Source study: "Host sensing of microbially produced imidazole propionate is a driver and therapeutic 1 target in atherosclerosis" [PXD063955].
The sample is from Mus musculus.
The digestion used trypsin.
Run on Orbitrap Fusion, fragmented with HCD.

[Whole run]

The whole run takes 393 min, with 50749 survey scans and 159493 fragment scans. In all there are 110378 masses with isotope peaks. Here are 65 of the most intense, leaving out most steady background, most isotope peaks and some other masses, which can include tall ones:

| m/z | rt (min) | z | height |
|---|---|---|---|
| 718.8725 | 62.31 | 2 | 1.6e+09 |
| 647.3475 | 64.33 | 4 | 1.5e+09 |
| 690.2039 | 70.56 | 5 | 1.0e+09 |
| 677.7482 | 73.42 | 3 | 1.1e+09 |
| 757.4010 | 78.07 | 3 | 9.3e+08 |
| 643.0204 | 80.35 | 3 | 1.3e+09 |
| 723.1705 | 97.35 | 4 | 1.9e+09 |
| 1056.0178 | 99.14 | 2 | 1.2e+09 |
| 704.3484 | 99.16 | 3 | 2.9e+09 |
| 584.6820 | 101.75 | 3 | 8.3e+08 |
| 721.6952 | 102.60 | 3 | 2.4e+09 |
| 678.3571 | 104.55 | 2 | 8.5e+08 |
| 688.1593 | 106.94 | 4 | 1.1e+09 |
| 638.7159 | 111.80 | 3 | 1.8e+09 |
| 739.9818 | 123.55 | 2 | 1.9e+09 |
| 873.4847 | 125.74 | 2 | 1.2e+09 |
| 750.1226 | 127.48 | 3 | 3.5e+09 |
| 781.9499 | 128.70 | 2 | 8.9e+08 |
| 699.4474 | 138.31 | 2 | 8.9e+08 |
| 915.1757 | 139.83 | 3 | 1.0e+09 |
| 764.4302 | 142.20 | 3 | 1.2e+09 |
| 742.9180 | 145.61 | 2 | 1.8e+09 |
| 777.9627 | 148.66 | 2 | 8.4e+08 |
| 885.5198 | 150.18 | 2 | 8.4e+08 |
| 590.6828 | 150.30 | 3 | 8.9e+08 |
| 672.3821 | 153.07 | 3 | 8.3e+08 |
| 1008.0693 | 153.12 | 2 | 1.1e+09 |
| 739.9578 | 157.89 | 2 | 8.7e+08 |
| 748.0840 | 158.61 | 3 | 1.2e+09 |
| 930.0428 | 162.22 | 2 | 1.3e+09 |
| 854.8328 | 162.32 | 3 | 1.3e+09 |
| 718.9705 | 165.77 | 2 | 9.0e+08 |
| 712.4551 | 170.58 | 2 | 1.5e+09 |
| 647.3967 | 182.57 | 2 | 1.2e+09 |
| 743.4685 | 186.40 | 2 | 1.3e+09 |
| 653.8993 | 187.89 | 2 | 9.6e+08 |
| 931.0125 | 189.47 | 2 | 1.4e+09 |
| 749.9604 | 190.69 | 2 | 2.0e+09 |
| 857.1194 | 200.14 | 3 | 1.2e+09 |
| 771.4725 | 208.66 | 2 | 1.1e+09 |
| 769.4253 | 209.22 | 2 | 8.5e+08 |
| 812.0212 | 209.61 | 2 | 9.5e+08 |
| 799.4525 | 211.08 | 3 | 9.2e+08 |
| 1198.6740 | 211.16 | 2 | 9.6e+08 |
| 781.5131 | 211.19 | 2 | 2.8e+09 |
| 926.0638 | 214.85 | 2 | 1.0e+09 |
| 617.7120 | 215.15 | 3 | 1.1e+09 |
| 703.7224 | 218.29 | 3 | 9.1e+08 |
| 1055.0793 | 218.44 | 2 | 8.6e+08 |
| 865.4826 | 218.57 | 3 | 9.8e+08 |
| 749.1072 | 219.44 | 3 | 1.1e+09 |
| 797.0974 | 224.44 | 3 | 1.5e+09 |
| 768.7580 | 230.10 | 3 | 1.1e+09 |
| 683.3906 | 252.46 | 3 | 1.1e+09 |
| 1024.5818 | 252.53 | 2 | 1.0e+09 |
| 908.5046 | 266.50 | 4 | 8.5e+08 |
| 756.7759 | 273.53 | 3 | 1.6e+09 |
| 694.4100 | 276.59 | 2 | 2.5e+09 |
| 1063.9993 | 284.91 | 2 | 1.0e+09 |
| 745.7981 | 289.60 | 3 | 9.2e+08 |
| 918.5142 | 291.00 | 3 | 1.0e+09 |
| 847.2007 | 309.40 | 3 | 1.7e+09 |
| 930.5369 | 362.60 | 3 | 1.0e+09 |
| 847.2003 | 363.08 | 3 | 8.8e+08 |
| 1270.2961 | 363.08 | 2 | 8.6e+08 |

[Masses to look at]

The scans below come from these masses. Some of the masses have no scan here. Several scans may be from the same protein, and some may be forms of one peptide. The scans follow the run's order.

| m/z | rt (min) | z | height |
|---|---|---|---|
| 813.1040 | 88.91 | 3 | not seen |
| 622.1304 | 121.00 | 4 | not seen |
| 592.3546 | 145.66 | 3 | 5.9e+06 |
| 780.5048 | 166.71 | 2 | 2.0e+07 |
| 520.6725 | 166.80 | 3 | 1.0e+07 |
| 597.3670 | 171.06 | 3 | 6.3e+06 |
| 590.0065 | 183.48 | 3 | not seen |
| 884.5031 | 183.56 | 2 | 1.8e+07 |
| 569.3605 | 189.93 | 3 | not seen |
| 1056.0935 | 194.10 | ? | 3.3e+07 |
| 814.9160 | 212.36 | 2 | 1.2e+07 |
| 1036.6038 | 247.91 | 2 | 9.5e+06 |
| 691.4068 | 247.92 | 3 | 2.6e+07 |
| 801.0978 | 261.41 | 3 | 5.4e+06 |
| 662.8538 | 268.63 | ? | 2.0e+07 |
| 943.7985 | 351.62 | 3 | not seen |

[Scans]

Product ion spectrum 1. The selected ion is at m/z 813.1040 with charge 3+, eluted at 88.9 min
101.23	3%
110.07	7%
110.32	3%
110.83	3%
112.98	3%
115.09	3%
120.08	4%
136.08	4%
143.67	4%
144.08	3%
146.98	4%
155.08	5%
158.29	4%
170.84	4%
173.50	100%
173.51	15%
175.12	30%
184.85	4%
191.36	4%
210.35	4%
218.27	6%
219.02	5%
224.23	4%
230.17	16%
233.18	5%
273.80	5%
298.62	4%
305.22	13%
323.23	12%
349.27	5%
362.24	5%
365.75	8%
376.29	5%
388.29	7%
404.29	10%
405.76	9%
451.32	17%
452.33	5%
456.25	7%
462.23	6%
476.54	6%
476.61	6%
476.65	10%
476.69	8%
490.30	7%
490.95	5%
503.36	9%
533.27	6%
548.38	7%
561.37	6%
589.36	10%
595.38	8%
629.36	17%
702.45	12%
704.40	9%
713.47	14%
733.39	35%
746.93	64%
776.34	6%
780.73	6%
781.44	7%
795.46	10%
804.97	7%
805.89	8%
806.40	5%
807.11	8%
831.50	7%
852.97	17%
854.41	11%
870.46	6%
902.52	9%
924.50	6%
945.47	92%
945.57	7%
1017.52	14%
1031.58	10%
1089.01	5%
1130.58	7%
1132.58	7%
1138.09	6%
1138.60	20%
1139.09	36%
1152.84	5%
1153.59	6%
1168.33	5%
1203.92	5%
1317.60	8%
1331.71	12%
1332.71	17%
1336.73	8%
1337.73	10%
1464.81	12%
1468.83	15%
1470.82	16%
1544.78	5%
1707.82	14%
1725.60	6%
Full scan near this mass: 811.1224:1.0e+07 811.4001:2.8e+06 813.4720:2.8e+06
Peak assignments: 175.12 y1, 305.22 intact tag, 365.75 b4(2+), 376.29 a1, 404.29 b1, 405.76 b5-17(2+), 462.23 y4, 503.36 b2, 533.27 y5, 713.47 b4-17, 733.39 y7, 746.93 b12(2+), 795.46 b13(2+), 805.89 y16(2+), 807.11 precursor-18(3+), 852.97 b14(2+), 854.41 y17(2+), 945.47 y9, 1017.52 y20(2+), 1317.60 y13, 1707.82 y17
Peptide: (tmtpro)-VVARPPPVGAEDPDVTASAER, 99%
Source protein: Induced myeloid leukemia cell differentiation protein Mcl-1 homolog (Mcl1, P97287)

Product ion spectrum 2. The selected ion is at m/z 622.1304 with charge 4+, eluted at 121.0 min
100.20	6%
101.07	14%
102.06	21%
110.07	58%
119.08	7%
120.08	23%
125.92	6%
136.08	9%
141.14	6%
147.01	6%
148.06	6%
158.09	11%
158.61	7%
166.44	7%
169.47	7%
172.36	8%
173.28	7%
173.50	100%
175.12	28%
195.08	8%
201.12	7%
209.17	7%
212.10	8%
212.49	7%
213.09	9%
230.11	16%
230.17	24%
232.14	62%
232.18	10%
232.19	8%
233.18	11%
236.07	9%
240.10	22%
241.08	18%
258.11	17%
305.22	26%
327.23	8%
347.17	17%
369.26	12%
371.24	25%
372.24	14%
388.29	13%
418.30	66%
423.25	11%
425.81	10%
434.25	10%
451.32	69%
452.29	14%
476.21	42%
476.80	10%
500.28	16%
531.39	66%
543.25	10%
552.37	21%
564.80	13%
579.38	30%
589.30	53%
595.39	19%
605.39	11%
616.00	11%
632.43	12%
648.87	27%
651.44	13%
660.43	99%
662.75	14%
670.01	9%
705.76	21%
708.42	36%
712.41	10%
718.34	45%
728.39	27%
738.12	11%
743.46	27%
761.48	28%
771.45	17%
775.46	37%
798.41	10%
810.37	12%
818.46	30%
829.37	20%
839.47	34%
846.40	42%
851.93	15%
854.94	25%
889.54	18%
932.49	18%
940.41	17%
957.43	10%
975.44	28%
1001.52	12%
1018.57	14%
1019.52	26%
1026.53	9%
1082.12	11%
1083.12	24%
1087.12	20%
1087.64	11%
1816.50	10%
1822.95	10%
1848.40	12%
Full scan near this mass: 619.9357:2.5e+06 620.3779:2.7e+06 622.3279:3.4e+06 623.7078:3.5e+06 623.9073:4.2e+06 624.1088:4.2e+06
Peak assignments: 102.06 imm(E), 158.09 y1-17, 175.12 y1, 305.22 intact tag, 369.26 b1(2+), 371.24 y3, 425.81 b2(2+), 500.28 y4, 595.39 b5(2+), 648.87 y11(2+), 662.75 b12(3+), 705.76 b13(3+), 738.12 b14(3+), 818.46 y14(2+), 839.47 y7
Peptide: (tmtpro)-K(tmtpro)LPLEVTTRPIEEPVR, 90%
Source protein: ATPase MORC2A (Morc2a, Q69ZX6)
Likely also present: (tmtpro)-LLETQEQEIEDGR, charge 3, m/z 621.99; its peaks: 232.14 y2, 347.17 y3, 476.21 y4, 531.39 b2, 589.30 y5, 660.43 b3, 718.34 y6, 761.48 b4, 846.40 y7, 889.54 b5, 975.44 y8

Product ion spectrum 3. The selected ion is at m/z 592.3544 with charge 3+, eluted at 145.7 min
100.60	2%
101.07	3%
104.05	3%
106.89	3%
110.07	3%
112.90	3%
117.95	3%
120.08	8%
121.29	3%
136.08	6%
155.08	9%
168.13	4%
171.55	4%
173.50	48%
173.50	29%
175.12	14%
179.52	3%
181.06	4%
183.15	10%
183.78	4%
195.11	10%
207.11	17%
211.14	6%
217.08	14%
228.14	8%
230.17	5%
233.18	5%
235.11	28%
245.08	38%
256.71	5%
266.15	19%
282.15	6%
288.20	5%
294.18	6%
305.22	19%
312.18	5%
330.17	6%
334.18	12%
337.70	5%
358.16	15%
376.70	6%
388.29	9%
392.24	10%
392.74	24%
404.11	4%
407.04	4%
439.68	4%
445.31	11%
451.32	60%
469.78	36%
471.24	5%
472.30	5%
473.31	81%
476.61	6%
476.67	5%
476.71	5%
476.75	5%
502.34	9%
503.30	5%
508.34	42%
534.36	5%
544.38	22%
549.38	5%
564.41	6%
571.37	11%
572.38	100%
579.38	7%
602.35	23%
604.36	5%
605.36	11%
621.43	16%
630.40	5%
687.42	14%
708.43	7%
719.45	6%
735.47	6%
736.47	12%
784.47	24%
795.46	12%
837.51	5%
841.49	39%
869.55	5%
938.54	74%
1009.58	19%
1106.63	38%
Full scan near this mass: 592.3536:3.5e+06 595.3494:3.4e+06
Peak assignments: 101.07 imm(Q), 155.08 int. PG, 175.12 y1, 195.11 int. PP, 266.15 int. PPA, 288.20 y2, 294.18 int. VPP, 305.22 intact tag, 392.74 y7(2+), 445.31 a2, 469.78 y9(2+), 473.31 b2, 502.34 y4, 544.38 a3, 572.38 b3, 602.35 y12(2+), 630.40 y5, 687.42 y6, 784.47 y7, 837.51 b6, 841.49 y8, 938.54 y9, 1009.58 y10, 1106.63 y11
Peptide: (tmtpro)-PAVPPAPGPGQLTLR, 99%
Source protein: Synaptic vesicle membrane protein VAT-1 homolog (Vat1, Q62465)

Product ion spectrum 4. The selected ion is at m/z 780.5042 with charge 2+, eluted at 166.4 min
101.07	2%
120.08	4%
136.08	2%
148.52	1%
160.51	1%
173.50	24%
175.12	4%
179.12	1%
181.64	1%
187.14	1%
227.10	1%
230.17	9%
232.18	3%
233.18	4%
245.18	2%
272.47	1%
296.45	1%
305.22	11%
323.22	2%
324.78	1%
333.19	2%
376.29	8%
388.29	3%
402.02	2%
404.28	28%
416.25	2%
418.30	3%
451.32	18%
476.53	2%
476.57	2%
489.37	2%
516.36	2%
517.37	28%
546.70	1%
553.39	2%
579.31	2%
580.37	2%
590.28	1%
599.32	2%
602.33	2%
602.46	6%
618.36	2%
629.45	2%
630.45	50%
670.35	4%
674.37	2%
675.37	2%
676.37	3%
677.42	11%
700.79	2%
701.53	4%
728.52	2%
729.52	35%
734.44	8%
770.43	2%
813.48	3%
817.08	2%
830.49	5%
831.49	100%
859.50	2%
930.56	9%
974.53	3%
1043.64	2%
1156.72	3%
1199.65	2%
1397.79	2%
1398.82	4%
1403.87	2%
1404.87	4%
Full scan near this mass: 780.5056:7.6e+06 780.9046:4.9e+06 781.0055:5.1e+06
Peak assignments: 227.10 int. PE, 305.22 intact tag, 376.29 a1, 404.28 b1, 416.25 y5(2+), 451.32 y1, 489.37 a2, 517.37 b2, 580.37 y2, 602.46 a3, 630.45 b3, 677.42 y3, 701.53 a4, 729.52 b4, 734.44 y4, 813.48 y5-18, 831.49 y5, 930.56 y6, 1043.64 y7, 1156.72 y8
Peptide: (tmtpro)-VLLVPGPEK(tmtpro), 99%
Source protein: Synaptic vesicle membrane protein VAT-1 homolog (Vat1, Q62465)

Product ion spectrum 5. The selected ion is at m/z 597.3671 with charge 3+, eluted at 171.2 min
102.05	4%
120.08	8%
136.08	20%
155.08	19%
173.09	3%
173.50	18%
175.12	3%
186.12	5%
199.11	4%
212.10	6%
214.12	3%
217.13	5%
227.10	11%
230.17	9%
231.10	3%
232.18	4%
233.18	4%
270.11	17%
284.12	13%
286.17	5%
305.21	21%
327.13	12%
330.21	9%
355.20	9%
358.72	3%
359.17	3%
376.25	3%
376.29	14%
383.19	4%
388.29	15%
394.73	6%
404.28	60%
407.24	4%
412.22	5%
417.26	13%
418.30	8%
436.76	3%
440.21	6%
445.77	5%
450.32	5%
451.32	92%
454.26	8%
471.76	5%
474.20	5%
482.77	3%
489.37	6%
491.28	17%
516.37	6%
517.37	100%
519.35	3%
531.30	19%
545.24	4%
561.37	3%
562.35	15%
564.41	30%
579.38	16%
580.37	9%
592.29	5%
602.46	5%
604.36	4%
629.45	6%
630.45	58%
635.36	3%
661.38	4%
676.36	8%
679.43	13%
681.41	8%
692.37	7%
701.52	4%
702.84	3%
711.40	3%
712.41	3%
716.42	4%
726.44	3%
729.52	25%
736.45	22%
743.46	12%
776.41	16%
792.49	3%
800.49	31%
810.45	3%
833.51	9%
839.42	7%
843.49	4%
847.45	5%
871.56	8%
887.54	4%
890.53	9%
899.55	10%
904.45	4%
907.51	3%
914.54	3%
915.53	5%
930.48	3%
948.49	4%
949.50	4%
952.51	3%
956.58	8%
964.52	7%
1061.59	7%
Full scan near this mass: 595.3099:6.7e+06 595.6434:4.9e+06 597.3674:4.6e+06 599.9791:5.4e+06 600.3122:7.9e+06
Relative to scan 4, this peptide measures about 230.09 Da heavier. The peaks in common include scan 4's b1, b2, b3 and b4. Moved by the same mass: scan 4's y1 to 681.41 (y3 here), y2 to 810.45 (y4 here), y3 to 907.51 (y5 here), y4 to 964.52 (y6 here), y5 to 1061.59 (y7 here).
Peak assignments: 102.05 y1-18, 231.10 y2-18, 284.12 int. GPE, 305.21 intact tag, 376.29 a1, 404.28 b1, 454.26 y5(2+), 482.77 y6(2+), 489.37 a2, 517.37 b2, 531.30 y7(2+), 602.46 a3, 630.45 b3, 681.41 y3, 701.52 a4, 729.52 b4, 810.45 y4, 907.51 y5, 964.52 y6, 1061.59 y7
Peptide: (tmtpro)-VLLVPGPEK(tmtpro)ET, 95%
Source protein: Synaptic vesicle membrane protein VAT-1 homolog (Vat1, Q62465)
Likely also present: (tmtpro)-VLPEGVGPGDIK(tmtpro), charge 3, m/z 597.03; its peaks: 451.32 y1, 564.41 y2, 679.43 y3, 736.45 y4, 743.46 b4, 800.49 b5, 833.51 y5, 890.53 y6, 899.55 b6, 956.58 b7

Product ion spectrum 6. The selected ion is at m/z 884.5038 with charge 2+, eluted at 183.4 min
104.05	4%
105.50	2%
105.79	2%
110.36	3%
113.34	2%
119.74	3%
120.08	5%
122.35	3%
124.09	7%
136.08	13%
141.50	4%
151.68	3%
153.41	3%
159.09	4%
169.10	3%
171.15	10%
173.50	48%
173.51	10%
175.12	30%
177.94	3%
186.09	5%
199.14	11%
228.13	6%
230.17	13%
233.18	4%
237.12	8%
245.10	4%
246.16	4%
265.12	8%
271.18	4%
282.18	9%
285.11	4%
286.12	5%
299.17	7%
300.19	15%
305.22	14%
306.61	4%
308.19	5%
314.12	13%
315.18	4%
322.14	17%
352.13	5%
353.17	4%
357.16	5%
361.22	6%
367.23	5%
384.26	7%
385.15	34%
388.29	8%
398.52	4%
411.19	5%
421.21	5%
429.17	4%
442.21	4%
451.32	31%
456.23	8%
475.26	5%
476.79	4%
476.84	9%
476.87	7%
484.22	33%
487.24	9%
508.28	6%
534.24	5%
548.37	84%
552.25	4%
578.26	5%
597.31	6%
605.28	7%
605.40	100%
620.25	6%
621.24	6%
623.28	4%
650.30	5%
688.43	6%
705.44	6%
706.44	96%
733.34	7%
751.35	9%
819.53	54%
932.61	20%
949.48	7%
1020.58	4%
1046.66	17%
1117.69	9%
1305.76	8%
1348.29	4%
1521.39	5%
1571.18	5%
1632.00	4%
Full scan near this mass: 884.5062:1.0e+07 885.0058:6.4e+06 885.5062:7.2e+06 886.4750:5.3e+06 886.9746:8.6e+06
Peak assignments: 104.05 imm(M), 136.08 imm(Y), 171.15 a2, 186.09 int. AN, 199.14 b2, 228.13 int. NL, 237.12 int. TY-28, 265.12 int. TY, 282.18 b3-18, 299.17 int. ANL, 300.19 b3, 305.22 intact tag, 322.14 int. TYG, 352.13 int. YGM, 421.21 int. VTYG, 451.32 y1, 548.37 y2, 605.40 y3, 688.43 y4-18, 706.44 y4, 819.53 y5, 932.61 y6, 949.48 b9, 1046.66 y7, 1117.69 y8, 1305.76 y10
Peptide: VVTYGMANLLTGPK(tmtpro), 99%
Source protein: Synaptic vesicle membrane protein VAT-1 homolog (Vat1, Q62465)

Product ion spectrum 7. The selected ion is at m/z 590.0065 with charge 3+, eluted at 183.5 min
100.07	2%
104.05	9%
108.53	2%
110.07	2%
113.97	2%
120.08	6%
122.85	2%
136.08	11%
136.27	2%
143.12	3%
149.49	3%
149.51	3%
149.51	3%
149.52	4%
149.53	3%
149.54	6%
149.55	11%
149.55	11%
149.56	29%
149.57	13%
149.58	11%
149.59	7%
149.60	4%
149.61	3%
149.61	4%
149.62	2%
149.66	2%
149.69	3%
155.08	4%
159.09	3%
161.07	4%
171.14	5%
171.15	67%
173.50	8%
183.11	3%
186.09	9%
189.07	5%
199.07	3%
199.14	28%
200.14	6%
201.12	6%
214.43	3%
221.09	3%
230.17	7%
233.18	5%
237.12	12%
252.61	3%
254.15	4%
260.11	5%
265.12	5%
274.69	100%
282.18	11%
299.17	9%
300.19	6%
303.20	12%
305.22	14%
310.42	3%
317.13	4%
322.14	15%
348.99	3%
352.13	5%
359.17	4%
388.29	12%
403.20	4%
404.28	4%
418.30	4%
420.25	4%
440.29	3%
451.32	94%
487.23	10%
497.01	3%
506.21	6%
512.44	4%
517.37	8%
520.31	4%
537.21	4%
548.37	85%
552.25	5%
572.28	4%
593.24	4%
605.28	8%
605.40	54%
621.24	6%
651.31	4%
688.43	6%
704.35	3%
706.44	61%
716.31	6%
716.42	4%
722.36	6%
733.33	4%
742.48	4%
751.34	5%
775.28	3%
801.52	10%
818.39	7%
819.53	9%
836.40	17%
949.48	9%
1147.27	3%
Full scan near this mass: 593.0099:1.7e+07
Same neutral mass as scan 6, in a different charge state and at about the same time. The peaks in common include scan 6's b2, b3, b9, y1, y2, y3, y4 and y5.
Peak assignments: 104.05 imm(M), 136.08 imm(Y), 155.08 int. GP, 161.07 int. GM-28, 171.15 a2, 183.11 int. VT-18, 186.09 int. AN, 189.07 int. GM, 199.14 b2, 201.12 int. VT, 221.09 int. YG, 237.12 int. TY-28, 260.11 int. GMA, 265.12 int. TY, 274.69 y2(2+), 282.18 b3-18, 299.17 int. ANL, 300.19 b3, 303.20 y3(2+), 305.22 intact tag, 317.13 int. MAN, 322.14 int. TYG, 352.13 int. YGM, 451.32 y1, 548.37 y2, 605.40 y3, 651.31 b6, 688.43 y4-18, 704.35 b7-18, 706.44 y4, 722.36 b7, 801.52 y5-18, 818.39 b8-18, 819.53 y5, 836.40 b8, 949.48 b9
Peptide: VVTYGMANLLTGPK(tmtpro), 99%
Source protein: Synaptic vesicle membrane protein VAT-1 homolog (Vat1, Q62465)

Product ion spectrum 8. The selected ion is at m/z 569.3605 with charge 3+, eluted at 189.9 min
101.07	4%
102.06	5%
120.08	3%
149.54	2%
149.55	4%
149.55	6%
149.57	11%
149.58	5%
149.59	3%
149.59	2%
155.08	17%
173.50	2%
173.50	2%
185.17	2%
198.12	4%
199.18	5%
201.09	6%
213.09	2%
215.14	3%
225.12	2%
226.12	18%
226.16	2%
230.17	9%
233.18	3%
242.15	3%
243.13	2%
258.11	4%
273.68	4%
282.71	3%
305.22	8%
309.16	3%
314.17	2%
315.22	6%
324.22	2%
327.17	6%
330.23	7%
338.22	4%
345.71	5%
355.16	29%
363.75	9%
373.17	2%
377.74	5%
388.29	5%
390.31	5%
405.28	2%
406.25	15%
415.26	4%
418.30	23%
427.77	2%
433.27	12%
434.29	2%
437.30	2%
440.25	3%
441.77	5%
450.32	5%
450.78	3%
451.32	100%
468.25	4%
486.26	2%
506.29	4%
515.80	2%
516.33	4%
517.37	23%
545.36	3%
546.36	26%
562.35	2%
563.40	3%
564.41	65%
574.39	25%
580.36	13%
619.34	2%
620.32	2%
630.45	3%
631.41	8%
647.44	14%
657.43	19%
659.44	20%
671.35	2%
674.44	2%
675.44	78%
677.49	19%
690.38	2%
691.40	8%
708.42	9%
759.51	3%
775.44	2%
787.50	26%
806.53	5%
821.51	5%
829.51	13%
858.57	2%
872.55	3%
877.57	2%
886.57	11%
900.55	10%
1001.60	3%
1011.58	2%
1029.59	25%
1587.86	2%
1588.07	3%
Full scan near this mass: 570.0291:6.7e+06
Peak assignments: 102.06 imm(E), 155.08 int. PG, 201.09 int. AE, 215.14 int. EL-28, 225.12 int. EL-18, 226.12 int. PGA, 226.16 y1(2+), 243.13 int. EL, 258.11 int. GAE, 282.71 y2(2+), 305.22 intact tag, 314.17 int. AEL, 327.17 int. TPGA, 355.16 int. PGAE, 390.31 a1, 418.30 b1, 434.29 y1-17, 451.32 y1, 468.25 int. PGAEL, 516.33 y7(2+), 517.37 b2, 564.41 y2, 574.39 b3, 647.44 a4, 657.43 b4-18, 675.44 b4, 677.49 y3, 806.53 y4, 829.51 b6, 872.55 a7, 877.57 y5, 900.55 b7, 1001.60 a8, 1011.58 b8-18, 1029.59 b8
Peptide: (tmtpro)-LVGTPGAELLK(tmtpro), 99%
Source protein: Mitogen-activated protein kinase 14 (Mapk14, P47811)
Likely also present: (tmtpro)-QLLQVIQEK(tmtpro), charge 3, m/z 569.69; its peaks: 546.36 b2, 580.36 y2, 659.44 b3, 708.42 y3, 787.50 b4, 821.51 y4, 886.57 b5

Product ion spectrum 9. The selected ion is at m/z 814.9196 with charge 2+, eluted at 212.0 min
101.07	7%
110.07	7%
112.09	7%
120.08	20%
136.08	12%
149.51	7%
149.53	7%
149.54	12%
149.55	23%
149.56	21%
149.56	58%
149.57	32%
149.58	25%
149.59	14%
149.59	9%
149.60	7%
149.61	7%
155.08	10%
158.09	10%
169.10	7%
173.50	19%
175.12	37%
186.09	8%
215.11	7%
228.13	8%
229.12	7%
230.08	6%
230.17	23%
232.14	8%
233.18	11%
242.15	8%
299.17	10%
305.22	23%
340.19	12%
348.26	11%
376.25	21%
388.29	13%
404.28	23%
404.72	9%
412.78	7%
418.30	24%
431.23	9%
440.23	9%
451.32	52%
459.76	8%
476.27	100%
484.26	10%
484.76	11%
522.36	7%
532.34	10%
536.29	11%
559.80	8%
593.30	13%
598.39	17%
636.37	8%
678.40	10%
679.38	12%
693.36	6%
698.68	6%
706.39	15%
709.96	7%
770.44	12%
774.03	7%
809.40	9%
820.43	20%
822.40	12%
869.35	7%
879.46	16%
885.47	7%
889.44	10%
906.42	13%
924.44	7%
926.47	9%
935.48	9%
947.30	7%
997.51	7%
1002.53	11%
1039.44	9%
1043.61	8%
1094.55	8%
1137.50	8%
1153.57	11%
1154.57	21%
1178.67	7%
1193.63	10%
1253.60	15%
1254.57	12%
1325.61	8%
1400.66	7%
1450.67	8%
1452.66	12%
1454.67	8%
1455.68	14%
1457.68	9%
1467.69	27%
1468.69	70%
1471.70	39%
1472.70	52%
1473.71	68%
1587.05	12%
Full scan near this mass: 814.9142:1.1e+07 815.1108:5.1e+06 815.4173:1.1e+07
Peak assignments: 112.09 imm(R-17), 120.08 imm(F), 158.09 y1-17, 175.12 y1, 215.11 y2-17, 232.14 y2, 305.22 intact tag, 348.26 a1, 376.25 b1, 476.27 y4, 536.29 b2, 593.30 b3, 678.40 a4, 706.39 b4, 809.40 y7, 820.43 b5, 906.42 y8-17, 1153.57 b8, 1253.60 y11
Peptide: (tmtpro)-AC(cam)GLNFADLMGR, 90%
Source protein: Synaptic vesicle membrane protein VAT-1 homolog (Vat1, Q62465)

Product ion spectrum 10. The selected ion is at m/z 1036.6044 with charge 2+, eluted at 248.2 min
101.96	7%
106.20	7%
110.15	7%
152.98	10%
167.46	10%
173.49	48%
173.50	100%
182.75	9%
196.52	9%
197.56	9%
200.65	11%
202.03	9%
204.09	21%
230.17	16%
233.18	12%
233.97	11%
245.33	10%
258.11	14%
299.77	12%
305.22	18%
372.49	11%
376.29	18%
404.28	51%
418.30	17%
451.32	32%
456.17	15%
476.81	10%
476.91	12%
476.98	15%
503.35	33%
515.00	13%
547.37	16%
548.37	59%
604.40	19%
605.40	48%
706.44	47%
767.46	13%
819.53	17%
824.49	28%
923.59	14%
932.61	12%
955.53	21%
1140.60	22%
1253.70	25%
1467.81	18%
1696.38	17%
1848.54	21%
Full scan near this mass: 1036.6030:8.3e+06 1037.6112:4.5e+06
Compared with scan 7, the neutral mass is about 304.20 Da heavier. Recurring here: that scan's y1, y2, y3, y4 and y5. Moved by the same mass: that scan's b2 to 503.35, b3 to 604.40, b6 to 955.53, b8 to 1140.60, b9 to 1253.70.
Peak assignments: 305.22 intact tag, 376.29 a1, 404.28 b1, 451.32 y1, 503.35 b2, 548.37 y2, 604.40 b3, 605.40 y3, 706.44 y4, 767.46 b4, 819.53 y5, 824.49 b5, 932.61 y6, 955.53 b6, 1140.60 b8, 1253.70 b9, 1467.81 b11
Peptide: (tmtpro)-VVTYGMANLLTGPK(tmtpro), 99%
Source protein: Synaptic vesicle membrane protein VAT-1 homolog (Vat1, Q62465)

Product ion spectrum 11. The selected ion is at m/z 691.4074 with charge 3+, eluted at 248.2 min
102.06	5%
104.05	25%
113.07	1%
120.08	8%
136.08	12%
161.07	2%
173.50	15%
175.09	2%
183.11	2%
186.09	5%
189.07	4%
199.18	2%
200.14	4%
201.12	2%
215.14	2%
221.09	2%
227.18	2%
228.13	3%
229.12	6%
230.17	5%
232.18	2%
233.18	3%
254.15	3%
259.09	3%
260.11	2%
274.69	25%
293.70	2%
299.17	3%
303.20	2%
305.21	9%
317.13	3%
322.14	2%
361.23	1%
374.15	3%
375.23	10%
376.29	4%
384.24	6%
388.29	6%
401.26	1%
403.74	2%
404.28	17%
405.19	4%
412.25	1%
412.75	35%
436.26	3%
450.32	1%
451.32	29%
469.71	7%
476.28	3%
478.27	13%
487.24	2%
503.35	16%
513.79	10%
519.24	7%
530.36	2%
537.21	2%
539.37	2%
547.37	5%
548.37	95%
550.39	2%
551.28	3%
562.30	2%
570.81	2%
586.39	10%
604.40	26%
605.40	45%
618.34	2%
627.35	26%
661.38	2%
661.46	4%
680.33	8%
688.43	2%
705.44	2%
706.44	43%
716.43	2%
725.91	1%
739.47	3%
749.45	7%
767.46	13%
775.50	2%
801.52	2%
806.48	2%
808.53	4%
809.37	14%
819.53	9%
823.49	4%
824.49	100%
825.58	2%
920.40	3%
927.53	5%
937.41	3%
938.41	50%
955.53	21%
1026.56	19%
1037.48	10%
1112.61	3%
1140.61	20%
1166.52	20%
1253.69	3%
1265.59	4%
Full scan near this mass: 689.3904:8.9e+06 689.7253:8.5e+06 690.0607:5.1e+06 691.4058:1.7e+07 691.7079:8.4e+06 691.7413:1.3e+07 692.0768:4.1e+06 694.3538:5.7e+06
Same neutral mass as scan 10, in a different charge state and at about the same time. Recurring here: scan 10's b6, b8, b9, y1, y2, y3, y4 and y5.
Peak assignments: 104.05 imm(M), 136.08 imm(Y), 161.07 int. GM-28, 183.11 int. VT-18, 186.09 int. AN, 189.07 int. GM, 199.18 int. LL-28, 200.14 int. NL-28, 201.12 int. VT, 215.14 int. LT, 221.09 int. YG, 227.18 int. LL, 228.13 int. NL, 260.11 int. GMA, 274.69 y2(2+), 299.17 int. ANL, 303.20 y3(2+), 305.21 intact tag, 317.13 int. MAN, 322.14 int. TYG, 374.15 int. GMAN, 376.29 a1, 401.26 y5-18(2+), 404.28 b1, 451.32 y1, 503.35 b2, 530.36 y2-18, 548.37 y2, 586.39 b3-18, 604.40 b3, 605.40 y3, 688.43 y4-18, 706.44 y4, 725.91 y11-18(2+), 739.47 a4, 749.45 b4-18, 767.46 b4, 801.52 y5-18, 806.48 b5-18, 819.53 y5, 824.49 b5, 927.53 a6, 955.53 b6, 1026.56 b7, 1112.61 a8, 1140.61 b8, 1253.69 b9
Peptide: (tmtpro)-VVTYGMANLLTGPK(tmtpro), 99%
Source protein: Synaptic vesicle membrane protein VAT-1 homolog (Vat1, Q62465)

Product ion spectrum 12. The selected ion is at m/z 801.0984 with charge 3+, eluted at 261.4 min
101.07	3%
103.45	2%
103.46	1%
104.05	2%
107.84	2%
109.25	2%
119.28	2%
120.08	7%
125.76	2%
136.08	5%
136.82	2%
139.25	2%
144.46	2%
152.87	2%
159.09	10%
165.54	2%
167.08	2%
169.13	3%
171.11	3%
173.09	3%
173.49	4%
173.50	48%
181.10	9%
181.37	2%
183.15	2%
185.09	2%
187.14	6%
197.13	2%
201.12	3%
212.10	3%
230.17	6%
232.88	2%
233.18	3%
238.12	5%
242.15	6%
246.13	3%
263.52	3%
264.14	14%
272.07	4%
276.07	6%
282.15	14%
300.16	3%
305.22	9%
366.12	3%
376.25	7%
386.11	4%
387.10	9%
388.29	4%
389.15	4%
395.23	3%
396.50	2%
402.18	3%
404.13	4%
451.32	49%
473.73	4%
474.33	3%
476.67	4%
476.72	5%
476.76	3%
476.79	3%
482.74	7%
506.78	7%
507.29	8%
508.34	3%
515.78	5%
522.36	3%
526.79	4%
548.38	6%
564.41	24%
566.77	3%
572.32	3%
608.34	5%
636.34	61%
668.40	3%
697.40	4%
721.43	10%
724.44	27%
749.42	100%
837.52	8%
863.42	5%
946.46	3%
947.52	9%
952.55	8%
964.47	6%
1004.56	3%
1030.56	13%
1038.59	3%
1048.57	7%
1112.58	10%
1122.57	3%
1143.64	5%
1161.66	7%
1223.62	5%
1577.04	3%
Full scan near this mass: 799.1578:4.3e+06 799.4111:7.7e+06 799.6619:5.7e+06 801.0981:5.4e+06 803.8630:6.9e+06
Peak assignments: 101.07 imm(Q), 104.05 imm(M), 242.15 int. IQ, 276.07 int. C(cam)D, 282.15 int. PTT-18, 300.16 int. PTT, 305.22 intact tag, 376.25 b1, 389.15 int. C(cam)DL, 404.13 int. QC(cam)D, 451.32 y1, 507.29 b2, 564.41 y2, 608.34 a3, 636.34 b3, 721.43 a4, 724.44 y3, 749.42 b4, 837.52 y4, 947.52 b6, 952.55 y5, 1030.56 b7-18, 1048.57 b7, 1112.58 y6, 1143.64 b8-18, 1161.66 b8, 1223.62 y7-17
Peptide: (tmtpro)-AMEIPTTIQC(cam)DLC(cam)LK(tmtpro), 99%
Source protein: ATPase MORC2A (Morc2a, Q69ZX6)

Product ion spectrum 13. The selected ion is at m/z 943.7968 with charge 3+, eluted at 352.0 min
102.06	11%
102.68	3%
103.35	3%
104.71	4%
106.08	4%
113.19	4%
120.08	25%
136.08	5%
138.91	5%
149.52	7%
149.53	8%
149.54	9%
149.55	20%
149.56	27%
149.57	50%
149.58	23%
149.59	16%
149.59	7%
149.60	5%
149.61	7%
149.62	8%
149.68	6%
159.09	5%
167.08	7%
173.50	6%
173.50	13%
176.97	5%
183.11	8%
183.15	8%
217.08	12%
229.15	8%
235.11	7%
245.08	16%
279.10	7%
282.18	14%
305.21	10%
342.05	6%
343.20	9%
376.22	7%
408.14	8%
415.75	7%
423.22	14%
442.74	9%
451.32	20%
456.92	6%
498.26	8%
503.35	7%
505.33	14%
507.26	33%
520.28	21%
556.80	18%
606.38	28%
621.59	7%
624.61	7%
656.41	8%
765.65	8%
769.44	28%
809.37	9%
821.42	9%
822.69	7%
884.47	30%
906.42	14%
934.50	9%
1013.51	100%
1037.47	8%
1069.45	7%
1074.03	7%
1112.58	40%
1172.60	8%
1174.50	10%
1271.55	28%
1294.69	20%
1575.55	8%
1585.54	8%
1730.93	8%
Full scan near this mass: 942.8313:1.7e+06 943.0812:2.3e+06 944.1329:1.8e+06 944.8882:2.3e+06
Peak assignments: 102.06 imm(E), 120.08 imm(F), 136.08 imm(Y), 217.08 y2-18, 305.21 intact tag, 408.14 int. YDE, 423.22 int. PPLD, 505.33 b2, 520.28 int. PPPLD, 606.38 b3, 769.44 b4, 884.47 b5, 1013.51 b6, 1112.58 b7, 1174.50 y10, 1271.55 y11, 1294.69 b9-18
Peptide: (tmtpro)-SLTYDEVISFVPPPLDQEEMES, 90%
Source protein: Mitogen-activated protein kinase 14 (Mapk14, P47811)

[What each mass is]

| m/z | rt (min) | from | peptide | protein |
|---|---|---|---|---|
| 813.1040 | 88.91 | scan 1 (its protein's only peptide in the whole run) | (tmtpro)-VVARPPPVGAEDPDVTASAER | Mcl1 (rests on one peptide) |
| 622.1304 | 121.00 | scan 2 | (tmtpro)-K(tmtpro)LPLEVTTRPIEEPVR | Morc2a |
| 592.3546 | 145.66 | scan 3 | (tmtpro)-PAVPPAPGPGQLTLR | Vat1 |
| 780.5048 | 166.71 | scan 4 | (tmtpro)-VLLVPGPEK(tmtpro) | Vat1 |
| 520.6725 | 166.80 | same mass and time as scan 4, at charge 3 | (tmtpro)-VLLVPGPEK(tmtpro) | Vat1 |
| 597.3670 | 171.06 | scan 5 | (tmtpro)-VLLVPGPEK(tmtpro)ET | Vat1 |
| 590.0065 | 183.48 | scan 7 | VVTYGMANLLTGPK(tmtpro) | Vat1 |
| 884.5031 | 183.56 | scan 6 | VVTYGMANLLTGPK(tmtpro) | Vat1 |
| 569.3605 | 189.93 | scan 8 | (tmtpro)-LVGTPGAELLK(tmtpro) | Mapk14 |
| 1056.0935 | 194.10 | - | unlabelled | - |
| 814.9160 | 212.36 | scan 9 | (tmtpro)-AC(cam)GLNFADLMGR | Vat1 |
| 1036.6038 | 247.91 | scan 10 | (tmtpro)-VVTYGMANLLTGPK(tmtpro) | Vat1 |
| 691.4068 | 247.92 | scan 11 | (tmtpro)-VVTYGMANLLTGPK(tmtpro) | Vat1 |
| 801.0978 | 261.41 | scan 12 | (tmtpro)-AMEIPTTIQC(cam)DLC(cam)LK(tmtpro) | Morc2a |
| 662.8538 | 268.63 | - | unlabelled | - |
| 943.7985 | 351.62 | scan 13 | (tmtpro)-SLTYDEVISFVPPPLDQEEMES | Mapk14 |

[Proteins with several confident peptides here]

- Scans 2 and 12: 2 peptides of ATPase MORC2A (Morc2a, Q69ZX6). These scans cover residues 490-504 and 592-607 of its 1030 residues.
- Scans 3, 4, 5, 6, 7, 9, 10 and 11: 5 peptides of Synaptic vesicle membrane protein VAT-1 homolog (Vat1, Q62465). These scans cover residues 81-95, 98-109, 295-308 and 396-406 of its 406 residues.
- Scans 8 and 13: 2 peptides of Mitogen-activated protein kinase 14 (Mapk14, P47811). These scans cover residues 238-248 and 339-360 of its 360 residues.